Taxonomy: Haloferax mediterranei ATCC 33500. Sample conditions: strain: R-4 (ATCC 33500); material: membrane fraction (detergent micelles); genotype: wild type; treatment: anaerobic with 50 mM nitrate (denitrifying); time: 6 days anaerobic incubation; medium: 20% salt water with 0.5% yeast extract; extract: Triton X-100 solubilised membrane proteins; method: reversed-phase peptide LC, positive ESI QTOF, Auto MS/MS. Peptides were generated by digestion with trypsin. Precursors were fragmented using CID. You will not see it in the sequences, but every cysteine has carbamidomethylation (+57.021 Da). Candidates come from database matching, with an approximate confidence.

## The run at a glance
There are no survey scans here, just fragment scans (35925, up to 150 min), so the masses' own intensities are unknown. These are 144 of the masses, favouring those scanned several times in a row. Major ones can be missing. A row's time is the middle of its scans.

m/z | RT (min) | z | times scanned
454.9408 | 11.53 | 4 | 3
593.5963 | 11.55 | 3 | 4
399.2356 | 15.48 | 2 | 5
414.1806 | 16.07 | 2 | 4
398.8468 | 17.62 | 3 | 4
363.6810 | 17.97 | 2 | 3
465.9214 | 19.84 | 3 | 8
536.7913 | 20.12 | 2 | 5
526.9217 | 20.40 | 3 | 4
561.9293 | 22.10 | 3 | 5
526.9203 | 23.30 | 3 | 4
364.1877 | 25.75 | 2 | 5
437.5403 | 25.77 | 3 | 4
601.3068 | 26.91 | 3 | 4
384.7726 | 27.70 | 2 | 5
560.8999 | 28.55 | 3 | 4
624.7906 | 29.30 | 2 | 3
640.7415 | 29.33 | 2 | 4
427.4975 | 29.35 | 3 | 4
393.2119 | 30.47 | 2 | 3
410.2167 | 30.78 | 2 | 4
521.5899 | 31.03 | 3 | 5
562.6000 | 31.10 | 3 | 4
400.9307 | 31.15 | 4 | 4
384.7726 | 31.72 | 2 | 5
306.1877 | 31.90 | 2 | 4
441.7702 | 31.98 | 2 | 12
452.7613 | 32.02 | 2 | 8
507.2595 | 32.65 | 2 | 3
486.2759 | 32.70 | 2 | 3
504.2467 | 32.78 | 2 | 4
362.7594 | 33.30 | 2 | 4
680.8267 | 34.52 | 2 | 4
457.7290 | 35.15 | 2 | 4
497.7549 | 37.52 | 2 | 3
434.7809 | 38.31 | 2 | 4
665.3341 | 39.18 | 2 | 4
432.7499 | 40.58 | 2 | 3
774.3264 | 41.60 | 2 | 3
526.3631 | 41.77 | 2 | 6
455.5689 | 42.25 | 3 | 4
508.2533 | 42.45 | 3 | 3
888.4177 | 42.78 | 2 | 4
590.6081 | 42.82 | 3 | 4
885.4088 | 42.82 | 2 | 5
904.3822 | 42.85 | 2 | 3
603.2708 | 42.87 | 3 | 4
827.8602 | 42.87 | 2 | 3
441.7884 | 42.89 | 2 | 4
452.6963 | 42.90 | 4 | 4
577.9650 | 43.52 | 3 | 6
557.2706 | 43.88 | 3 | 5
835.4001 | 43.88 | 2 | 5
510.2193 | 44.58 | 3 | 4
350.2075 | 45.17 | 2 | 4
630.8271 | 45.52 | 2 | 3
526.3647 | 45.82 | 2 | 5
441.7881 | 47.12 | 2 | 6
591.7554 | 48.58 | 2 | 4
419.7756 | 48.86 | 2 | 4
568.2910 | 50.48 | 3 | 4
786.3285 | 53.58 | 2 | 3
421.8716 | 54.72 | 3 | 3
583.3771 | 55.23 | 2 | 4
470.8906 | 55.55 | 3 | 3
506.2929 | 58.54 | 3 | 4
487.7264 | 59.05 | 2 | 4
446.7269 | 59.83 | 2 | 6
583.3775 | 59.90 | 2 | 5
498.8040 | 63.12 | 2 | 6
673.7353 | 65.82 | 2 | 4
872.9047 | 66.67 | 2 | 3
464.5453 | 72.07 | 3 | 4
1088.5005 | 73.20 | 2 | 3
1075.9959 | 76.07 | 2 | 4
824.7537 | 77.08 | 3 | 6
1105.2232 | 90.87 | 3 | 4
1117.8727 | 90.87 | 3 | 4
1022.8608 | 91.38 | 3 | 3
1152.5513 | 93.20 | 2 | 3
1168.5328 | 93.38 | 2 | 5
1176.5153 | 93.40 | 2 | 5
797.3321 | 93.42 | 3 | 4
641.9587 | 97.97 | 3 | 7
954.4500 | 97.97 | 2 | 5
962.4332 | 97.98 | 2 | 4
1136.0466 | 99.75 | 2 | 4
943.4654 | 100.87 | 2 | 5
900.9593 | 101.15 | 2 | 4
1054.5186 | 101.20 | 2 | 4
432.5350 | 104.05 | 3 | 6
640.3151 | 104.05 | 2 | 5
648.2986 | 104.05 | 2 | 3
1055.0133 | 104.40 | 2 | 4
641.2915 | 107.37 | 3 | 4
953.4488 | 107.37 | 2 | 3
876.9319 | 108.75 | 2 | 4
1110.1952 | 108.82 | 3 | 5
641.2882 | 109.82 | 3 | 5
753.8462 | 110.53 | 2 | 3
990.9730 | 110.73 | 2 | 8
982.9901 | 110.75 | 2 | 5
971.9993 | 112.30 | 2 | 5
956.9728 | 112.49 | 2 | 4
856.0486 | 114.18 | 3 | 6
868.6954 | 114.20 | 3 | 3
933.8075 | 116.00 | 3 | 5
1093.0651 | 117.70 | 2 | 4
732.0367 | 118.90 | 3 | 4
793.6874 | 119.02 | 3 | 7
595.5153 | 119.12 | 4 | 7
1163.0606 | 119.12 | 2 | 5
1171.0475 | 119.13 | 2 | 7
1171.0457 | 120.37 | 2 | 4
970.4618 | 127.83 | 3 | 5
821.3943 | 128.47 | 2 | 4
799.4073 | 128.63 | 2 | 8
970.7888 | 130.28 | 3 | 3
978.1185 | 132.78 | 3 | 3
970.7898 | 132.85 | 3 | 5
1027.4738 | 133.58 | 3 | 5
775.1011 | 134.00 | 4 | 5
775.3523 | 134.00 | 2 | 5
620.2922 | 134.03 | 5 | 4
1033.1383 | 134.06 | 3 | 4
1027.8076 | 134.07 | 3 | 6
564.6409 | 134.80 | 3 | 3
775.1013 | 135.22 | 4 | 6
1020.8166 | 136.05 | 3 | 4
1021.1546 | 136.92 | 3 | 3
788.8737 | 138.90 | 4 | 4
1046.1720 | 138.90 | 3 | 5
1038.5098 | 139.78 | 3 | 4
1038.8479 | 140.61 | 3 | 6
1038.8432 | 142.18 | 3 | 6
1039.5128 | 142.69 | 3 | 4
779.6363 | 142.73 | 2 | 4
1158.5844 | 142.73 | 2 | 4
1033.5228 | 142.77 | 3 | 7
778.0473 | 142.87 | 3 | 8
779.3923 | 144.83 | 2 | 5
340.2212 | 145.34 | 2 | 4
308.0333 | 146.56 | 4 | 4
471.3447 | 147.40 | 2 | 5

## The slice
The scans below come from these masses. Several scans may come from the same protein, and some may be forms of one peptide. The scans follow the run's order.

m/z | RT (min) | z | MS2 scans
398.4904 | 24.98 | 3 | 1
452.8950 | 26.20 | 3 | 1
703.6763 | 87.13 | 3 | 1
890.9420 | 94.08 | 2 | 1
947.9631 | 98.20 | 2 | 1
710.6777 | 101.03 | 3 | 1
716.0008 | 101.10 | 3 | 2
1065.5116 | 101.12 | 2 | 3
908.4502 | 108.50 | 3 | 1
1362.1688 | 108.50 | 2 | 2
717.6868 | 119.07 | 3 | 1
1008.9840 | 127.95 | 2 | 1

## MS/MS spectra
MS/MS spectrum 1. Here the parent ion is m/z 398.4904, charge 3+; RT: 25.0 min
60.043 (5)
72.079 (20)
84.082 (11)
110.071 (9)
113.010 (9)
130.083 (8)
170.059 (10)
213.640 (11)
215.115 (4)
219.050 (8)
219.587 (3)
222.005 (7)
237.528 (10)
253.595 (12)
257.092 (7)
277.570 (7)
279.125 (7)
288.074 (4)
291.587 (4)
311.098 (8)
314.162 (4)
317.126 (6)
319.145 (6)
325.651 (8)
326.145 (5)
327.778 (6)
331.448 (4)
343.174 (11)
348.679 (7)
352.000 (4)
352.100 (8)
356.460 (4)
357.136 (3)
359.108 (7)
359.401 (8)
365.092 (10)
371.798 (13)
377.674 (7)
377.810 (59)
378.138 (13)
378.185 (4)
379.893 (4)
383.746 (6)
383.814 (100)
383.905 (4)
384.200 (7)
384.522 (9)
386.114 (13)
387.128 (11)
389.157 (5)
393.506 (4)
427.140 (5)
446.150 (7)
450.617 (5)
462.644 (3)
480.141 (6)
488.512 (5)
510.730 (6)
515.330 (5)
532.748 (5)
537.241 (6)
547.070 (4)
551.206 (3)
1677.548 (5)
Proposed peptide: not identified

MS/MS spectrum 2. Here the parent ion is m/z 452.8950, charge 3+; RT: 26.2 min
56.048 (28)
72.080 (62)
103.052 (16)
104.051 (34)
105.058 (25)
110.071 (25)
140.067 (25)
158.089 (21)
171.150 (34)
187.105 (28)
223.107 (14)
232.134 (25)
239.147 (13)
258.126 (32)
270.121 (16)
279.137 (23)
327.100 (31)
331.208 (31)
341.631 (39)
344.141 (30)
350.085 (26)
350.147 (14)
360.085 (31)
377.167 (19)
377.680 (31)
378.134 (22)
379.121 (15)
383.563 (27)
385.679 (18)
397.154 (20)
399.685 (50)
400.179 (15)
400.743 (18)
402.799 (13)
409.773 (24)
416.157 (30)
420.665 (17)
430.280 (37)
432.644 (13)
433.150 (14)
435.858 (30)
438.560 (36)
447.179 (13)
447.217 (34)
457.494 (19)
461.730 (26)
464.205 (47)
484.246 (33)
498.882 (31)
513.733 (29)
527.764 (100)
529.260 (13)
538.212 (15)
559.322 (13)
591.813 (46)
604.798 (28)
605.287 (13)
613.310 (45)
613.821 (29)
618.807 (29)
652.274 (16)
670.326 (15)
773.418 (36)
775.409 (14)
Proposed peptide: [+43.0058]-MKSGHDVEVVGR
Certainty: 60%
Could also be: MK[+43.0058]SGHDVEVVGR (confidence 25%)
Ion assignments (best match):
m/z 527.76: y10^2+
m/z 72.08: imm(V)
m/z 399.69: b7^2+
m/z 464.21: b8^2+
m/z 591.81: y11^2+
m/z 341.63: b6-17^2+
m/z 430.28: y4
m/z 773.42: y7
m/z 104.05: imm(M)
m/z 447.22: p-17^3+
m/z 484.25: y9^2+
m/z 331.21: y3
m/z 513.73: b9^2+
m/z 110.07: imm(H)
m/z 158.09: y1-17
m/z 350.15: b6^2+
m/z 559.32: y5

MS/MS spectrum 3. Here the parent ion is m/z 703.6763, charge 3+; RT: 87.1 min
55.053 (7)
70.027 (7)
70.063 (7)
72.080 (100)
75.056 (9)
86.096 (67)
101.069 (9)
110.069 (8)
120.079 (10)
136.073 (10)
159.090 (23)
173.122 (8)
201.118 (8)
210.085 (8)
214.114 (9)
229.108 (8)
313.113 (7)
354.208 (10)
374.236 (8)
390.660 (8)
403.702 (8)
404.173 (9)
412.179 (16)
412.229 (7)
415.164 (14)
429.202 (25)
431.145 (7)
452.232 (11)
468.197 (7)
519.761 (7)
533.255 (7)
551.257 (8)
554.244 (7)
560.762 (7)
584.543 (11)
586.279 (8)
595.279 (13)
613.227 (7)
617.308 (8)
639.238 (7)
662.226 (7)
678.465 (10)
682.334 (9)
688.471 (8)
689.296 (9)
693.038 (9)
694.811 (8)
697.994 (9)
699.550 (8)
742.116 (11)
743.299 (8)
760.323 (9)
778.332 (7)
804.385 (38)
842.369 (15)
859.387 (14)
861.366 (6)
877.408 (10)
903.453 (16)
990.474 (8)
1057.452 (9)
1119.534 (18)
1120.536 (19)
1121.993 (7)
Proposed peptide: VNNTFDSVLN[+0.9840]TVWEDNLK
Certainty: 85%
Ion assignments:
m/z 72.08: imm(V)
m/z 86.10: imm(L/I)
m/z 804.39: y6
m/z 429.20: b4
m/z 159.09: imm(W)
m/z 1120.54: y9 iso1
m/z 1119.53: y9
m/z 412.18: b4-17
m/z 903.45: y7
m/z 859.39: b8-18
m/z 452.23: y7^2+
m/z 120.08: imm(F)
m/z 877.41: b8
m/z 697.99: p-17^3+
m/z 760.32: b7-18
m/z 374.24: y3
m/z 551.26: y9-18^2+
m/z 990.47: b9
m/z 778.33: b7

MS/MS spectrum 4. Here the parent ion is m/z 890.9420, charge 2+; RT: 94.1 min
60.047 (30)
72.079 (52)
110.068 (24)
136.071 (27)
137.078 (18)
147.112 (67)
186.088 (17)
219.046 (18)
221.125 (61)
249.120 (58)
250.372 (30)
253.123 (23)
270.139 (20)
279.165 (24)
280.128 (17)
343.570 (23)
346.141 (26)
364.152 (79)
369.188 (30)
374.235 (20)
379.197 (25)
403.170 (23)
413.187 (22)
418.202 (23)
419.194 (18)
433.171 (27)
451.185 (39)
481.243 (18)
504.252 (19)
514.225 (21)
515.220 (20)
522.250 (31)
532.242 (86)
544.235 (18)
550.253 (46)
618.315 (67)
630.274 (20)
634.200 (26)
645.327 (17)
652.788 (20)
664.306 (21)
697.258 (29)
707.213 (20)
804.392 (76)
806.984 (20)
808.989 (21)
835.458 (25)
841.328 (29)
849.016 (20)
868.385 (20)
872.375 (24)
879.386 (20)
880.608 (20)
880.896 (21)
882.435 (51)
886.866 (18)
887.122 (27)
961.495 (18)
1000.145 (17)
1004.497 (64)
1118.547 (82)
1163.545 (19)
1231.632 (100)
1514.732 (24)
Proposed peptide: TFDSVLNTVWEDNLK
Certainty: 99%
Ion assignments:
m/z 1231.63: y10
m/z 532.24: b5-18
m/z 1118.55: y9
m/z 364.15: b3
m/z 804.39: y6
m/z 147.11: y1
m/z 618.32: y5
m/z 1004.50: y8
m/z 221.13: a2
m/z 249.12: b2
m/z 72.08: imm(V)
m/z 882.44: p-17^2+
m/z 550.25: b5
m/z 451.19: b4
m/z 433.17: b4-18
m/z 346.14: b3-18
m/z 1514.73: y13-18
m/z 374.24: y3
m/z 645.33: b6-18

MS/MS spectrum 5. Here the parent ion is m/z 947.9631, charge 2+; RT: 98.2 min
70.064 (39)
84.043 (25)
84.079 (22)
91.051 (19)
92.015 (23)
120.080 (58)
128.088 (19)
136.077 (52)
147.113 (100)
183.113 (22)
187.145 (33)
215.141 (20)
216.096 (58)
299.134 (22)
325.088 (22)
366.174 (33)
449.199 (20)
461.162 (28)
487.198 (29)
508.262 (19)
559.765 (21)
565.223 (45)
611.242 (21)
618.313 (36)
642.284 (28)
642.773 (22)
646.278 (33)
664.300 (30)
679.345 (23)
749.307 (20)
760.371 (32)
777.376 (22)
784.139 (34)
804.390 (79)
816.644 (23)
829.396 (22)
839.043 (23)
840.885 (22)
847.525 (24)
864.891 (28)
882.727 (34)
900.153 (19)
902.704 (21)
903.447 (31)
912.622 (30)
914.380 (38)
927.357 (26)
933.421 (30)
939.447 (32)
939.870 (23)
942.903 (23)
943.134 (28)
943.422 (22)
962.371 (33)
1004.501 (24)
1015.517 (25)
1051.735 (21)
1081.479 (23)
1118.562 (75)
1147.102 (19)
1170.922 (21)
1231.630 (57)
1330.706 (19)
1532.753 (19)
Relative to scan 4, the neutral mass is about 114.04 Da heavier. Shared peaks include that scan's y1, y5, y6, y8, y9 and y10. Moved by the same mass: scan 4's b4 to 565.22 (b5 here), b5 to 664.30 (b6 here).
Proposed peptide: NTFDSVLNTVWEDNLK
Certainty: 99%
Ion assignments:
m/z 147.11: y1
m/z 804.39: y6
m/z 1118.56: y9
m/z 120.08: imm(F)
m/z 216.10: b2
m/z 1231.63: y10
m/z 565.22: b5
m/z 618.31: y5
m/z 646.28: b6-18
m/z 939.45: p-17^2+
m/z 903.45: y7
m/z 664.30: b6
m/z 461.16: b4-17
m/z 84.04: imm(E-18)
m/z 1004.50: y8
m/z 84.08: imm(K-17)
m/z 777.38: b7
m/z 449.20: FDSV internal
m/z 1532.75: y13
m/z 1330.71: y11

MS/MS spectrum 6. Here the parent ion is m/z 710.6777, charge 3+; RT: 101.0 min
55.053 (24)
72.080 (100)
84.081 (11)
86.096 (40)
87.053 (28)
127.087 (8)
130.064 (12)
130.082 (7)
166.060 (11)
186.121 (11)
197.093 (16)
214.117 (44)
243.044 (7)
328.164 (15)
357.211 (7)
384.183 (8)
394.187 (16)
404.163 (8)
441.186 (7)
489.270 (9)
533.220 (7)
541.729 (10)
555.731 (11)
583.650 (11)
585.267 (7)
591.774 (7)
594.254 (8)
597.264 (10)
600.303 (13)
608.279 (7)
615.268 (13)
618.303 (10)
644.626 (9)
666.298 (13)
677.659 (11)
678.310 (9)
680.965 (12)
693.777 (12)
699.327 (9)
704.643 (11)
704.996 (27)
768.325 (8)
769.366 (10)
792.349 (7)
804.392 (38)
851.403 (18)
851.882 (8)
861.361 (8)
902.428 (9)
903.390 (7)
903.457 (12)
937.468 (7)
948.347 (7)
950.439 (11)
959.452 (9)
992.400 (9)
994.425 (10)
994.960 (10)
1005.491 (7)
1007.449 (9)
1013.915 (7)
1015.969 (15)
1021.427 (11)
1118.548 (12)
Compared with scan 5, the neutral mass is about 235.10 Da heavier. Shared peaks include scan 5's y5, y6, y7 and y9.
Proposed peptide: VNNTFDSVLNTVWEDNLK plus a sodium ion in place of a proton (+21.982 Da), site not determined
Certainty: 90%
Ion assignments:
m/z 72.08: imm(V)
m/z 214.12: b2
m/z 86.10: imm(L/I)
m/z 804.39: y6
m/z 705.00: p-17^3+
m/z 851.40: y14^2+
m/z 197.09: b2-17
m/z 394.19: y6-17^2+
m/z 1015.97: y17^2+
m/z 328.16: b3
m/z 600.30: y5-18
m/z 903.46: y7
m/z 1118.55: y9
m/z 84.08: imm(K-17)
m/z 950.44: y16-17^2+
m/z 186.12: a2
m/z 618.30: y5
m/z 769.37: y13-17^2+
m/z 1007.45: y17-17^2+
m/z 489.27: y4
m/z 357.21: y3-17

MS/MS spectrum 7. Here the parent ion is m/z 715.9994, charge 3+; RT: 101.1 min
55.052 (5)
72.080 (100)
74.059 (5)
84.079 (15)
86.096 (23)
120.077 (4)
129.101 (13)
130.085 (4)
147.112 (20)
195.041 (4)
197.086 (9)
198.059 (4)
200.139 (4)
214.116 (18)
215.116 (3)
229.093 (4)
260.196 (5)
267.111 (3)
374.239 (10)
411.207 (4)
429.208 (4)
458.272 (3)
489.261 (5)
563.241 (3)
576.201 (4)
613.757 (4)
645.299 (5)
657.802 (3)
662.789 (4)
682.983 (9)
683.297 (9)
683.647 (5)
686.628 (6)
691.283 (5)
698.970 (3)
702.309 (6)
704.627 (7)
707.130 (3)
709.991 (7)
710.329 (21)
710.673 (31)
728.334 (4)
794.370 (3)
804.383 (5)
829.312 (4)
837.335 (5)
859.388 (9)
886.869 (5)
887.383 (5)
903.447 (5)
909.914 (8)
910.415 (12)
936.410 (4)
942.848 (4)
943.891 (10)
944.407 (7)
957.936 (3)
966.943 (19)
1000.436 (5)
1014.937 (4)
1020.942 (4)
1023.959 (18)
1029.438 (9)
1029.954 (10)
Relative to scan 6, the neutral mass is about 15.97 Da heavier. The peaks in common include that scan's b2, y4, y6 and y7. Moved by the same mass, divided by the ion's charge: scan 6's y14^2+ to 859.39, y17^2+ to 1023.96.
Proposed peptide: VNNTFDSVLNTVWEDNLK plus a calcium ion in place of two protons (+37.947 Da), site not determined
Certainty: 90%
Ion assignments:
m/z 72.08: imm(V)
m/z 86.10: imm(L/I)
m/z 710.33: p-17^3+
m/z 147.11: y1
m/z 966.94: y16^2+
m/z 214.12: b2
m/z 1023.96: y17^2+
m/z 84.08: imm(K-17)
m/z 129.10: y1-18
m/z 910.42: y15^2+ iso1
m/z 374.24: y3
m/z 859.39: y14^2+
m/z 909.91: y15^2+
m/z 709.99: p-18^3+
m/z 804.38: y6
m/z 489.26: y4
m/z 903.45: y7
m/z 74.06: y1^2+
m/z 260.20: y2
m/z 130.09: y1-17
m/z 1014.94: y17-18^2+
m/z 229.09: NN internal
m/z 429.21: b4
m/z 957.94: y16-18^2+

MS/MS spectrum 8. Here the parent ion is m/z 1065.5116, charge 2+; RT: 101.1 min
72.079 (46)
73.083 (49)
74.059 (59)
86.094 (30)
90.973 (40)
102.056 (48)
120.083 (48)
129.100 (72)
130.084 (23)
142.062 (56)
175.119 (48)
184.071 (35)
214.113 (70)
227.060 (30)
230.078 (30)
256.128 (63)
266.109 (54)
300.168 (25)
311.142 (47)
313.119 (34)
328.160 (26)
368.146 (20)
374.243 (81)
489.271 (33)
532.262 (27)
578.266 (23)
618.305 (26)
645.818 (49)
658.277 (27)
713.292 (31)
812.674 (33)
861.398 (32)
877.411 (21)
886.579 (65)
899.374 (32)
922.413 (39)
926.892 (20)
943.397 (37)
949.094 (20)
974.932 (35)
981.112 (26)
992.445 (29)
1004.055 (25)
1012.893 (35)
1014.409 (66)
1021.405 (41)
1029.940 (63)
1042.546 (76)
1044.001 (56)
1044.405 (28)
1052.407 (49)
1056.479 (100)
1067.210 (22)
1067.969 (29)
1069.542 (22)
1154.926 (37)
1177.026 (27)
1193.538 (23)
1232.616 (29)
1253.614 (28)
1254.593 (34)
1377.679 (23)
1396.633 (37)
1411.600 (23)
Proposed peptide: VNNTFDSVLNTVWEDNLK + a sodium ion in place of a proton (+21.982 Da) (site open)
Certainty: 40%
Ion assignments:
m/z 374.24: y3
m/z 74.06: imm(T)
m/z 120.08: imm(F)
m/z 102.06: imm(E)
m/z 72.08: imm(V)
m/z 489.27: y4
m/z 899.37: b8
m/z 713.29: b6
m/z 86.09: imm(L/I)
m/z 618.31: y5
m/z 328.16: b3
m/z 300.17: a3

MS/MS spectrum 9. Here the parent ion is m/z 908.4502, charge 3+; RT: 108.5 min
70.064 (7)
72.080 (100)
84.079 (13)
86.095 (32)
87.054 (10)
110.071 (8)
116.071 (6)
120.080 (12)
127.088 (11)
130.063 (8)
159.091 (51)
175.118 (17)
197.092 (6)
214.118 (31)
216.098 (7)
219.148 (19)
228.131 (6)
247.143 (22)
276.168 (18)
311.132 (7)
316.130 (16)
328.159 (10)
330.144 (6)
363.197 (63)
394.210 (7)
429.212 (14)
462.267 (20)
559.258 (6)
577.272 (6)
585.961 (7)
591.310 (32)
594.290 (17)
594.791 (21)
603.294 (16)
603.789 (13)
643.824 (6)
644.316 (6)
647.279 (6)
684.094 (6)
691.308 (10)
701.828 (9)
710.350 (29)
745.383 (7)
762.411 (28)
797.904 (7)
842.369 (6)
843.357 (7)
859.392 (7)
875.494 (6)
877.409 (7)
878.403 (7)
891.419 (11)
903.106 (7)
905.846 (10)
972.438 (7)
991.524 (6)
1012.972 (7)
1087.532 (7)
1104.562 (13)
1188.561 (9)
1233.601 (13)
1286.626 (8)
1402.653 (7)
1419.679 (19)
Proposed peptide: VNNTFDSVLNTVWEDNLK[+43.0058]EVSTR
Certainty: 90%
Ion assignments:
m/z 72.08: imm(V)
m/z 363.20: y3
m/z 159.09: imm(W)
m/z 86.10: imm(L/I)
m/z 591.31: y5
m/z 214.12: b2
m/z 710.35: y11^2+
m/z 762.41: y6
m/z 462.27: y4
m/z 1419.68: y11
m/z 276.17: y2
m/z 175.12: y1
m/z 316.13: WE internal
m/z 429.21: b4
m/z 1104.56: y9
m/z 1233.60: y10
m/z 120.08: imm(F)
m/z 87.05: imm(N)
m/z 328.16: b3
m/z 691.31: b6
m/z 701.83: y11-17^2+
m/z 1188.56: b11-17
m/z 1286.63: b12-18
m/z 745.38: y6-17
m/z 216.10: NT internal
m/z 311.13: b3-17
m/z 1402.65: y11-17
m/z 859.39: b8-18
m/z 1087.53: y9-17
m/z 877.41: b8
m/z 875.49: y7
m/z 559.26: b5-17
m/z 197.09: b2-17
m/z 330.14: NNT internal

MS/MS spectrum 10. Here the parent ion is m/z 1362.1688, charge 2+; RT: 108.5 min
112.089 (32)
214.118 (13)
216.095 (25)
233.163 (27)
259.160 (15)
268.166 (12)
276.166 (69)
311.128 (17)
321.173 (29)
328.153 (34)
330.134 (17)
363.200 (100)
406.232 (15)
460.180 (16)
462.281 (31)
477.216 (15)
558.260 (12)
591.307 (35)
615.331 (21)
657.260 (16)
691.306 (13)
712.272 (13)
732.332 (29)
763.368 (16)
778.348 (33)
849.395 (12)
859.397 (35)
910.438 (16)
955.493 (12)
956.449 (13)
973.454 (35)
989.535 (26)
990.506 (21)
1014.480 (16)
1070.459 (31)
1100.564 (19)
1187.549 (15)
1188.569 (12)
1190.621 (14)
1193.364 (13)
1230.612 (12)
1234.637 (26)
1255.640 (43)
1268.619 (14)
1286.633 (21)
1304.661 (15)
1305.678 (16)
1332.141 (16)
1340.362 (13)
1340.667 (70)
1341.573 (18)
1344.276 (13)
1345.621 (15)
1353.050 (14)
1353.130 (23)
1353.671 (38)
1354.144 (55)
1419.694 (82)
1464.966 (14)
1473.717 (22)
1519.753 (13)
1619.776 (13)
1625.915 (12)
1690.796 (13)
Proposed peptide: VNNTFDSVLNTVWEDNLK[+43.0058]EVSTR
Certainty: 30%
Ion assignments:
m/z 363.20: y3
m/z 1419.69: y11
m/z 276.17: y2
m/z 1353.67: p-17^2+
m/z 859.40: b8-18
m/z 973.45: b9-17
m/z 591.31: y5
m/z 778.35: b7
m/z 989.54: y8
m/z 1473.72: b13-17
m/z 990.51: b9
m/z 1286.63: b12-18
m/z 1187.55: b11-18
m/z 1304.66: b12
m/z 214.12: b2
m/z 691.31: b6
m/z 1619.78: b14
m/z 558.26: b5-18
m/z 1188.57: b11-17

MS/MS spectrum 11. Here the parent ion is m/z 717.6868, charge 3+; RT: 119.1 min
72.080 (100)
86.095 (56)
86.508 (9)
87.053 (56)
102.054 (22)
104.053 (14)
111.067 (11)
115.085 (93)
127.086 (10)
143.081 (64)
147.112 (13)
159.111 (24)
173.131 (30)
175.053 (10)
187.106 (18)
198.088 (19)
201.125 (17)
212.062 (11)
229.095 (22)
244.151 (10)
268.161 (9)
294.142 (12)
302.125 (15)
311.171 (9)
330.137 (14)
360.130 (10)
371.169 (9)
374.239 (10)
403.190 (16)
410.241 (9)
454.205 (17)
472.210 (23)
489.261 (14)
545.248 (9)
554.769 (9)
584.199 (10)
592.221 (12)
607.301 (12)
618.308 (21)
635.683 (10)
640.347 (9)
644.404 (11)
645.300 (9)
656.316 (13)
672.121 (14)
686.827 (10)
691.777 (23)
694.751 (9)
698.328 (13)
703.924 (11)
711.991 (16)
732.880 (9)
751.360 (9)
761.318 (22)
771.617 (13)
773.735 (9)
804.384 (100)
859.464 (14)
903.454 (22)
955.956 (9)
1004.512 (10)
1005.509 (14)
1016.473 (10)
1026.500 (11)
Compared with scan 7, this peptide measures about 5.06 Da heavier. The peaks in common include scan 7's y1, y3, y4, y6 and y7.
Proposed peptide: [+43.0058]-VNNTFDSVLNTVWEDNLK
Certainty: 90%
Ion assignments:
m/z 804.38: y6
m/z 72.08: imm(V)
m/z 115.09: a1
m/z 143.08: b1
m/z 86.10: imm(L/I)
m/z 159.11: SV-28 internal
m/z 472.21: b4
m/z 903.45: y7
m/z 229.10: NN internal
m/z 102.05: imm(E)
m/z 618.31: y5
m/z 187.11: SV internal
m/z 201.13: TV internal
m/z 454.21: b4-18
m/z 489.26: y4
m/z 147.11: y1
m/z 1004.51: y8
m/z 1016.47: b9-17
m/z 374.24: y3
m/z 371.17: b3

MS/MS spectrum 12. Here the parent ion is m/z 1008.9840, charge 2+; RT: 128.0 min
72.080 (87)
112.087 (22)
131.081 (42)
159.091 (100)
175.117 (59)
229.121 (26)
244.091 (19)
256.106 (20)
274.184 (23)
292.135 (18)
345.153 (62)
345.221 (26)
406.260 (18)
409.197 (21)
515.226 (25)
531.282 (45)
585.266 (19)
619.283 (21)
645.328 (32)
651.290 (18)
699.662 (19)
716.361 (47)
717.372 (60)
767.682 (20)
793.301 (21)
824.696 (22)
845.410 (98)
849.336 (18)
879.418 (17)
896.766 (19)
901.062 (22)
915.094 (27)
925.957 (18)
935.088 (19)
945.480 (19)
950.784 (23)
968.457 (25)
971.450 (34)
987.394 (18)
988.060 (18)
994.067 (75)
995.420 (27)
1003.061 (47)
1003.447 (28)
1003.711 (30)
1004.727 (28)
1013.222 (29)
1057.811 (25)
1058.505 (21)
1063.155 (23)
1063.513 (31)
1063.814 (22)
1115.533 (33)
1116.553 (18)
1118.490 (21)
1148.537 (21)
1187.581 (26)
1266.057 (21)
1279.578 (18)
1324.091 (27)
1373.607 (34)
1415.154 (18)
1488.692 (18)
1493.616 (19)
Proposed peptide: no peptide assigned

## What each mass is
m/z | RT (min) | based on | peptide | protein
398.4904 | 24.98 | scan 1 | not assigned | -
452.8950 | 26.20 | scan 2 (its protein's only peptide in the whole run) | [+43.0058]-MKSGHDVEVVGR (uncertain) | Amino acid-binding protein (A0A059TWW0), if the peptide is right (rests on one peptide)
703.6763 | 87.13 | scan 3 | VNNTFDSVLN[+0.9840]TVWEDNLK | atpE
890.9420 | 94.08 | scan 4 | TFDSVLNTVWEDNLK | atpE
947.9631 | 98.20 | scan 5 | NTFDSVLNTVWEDNLK | atpE
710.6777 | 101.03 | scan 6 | VNNTFDSVLNTVWEDNLK with a sodium ion in place of a proton (+21.982 Da) (unlocalised) | atpE
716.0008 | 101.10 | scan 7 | VNNTFDSVLNTVWEDNLK with a calcium ion in place of two protons (+37.947 Da) (unlocalised) | atpE
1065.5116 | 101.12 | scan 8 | VNNTFDSVLNTVWEDNLK, carrying a sodium ion in place of a proton (+21.982 Da) at an undetermined site (only a guess) | atpE, if the peptide is right
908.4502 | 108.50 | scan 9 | VNNTFDSVLNTVWEDNLK[+43.0058]EVSTR | atpE
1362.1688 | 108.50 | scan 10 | VNNTFDSVLNTVWEDNLK[+43.0058]EVSTR (only a guess) | atpE, if the peptide is right
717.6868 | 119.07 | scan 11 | [+43.0058]-VNNTFDSVLNTVWEDNLK | atpE
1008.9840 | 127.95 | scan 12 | not assigned | -

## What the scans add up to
- Scans 3, 4, 5, 6, 7, 9 and 11: 4 peptides of A-type ATP synthase subunit E (atpE, I3R1C8). These scans cover residues 167-189 of its 194 residues. Scans 8 and 10 may belong here too.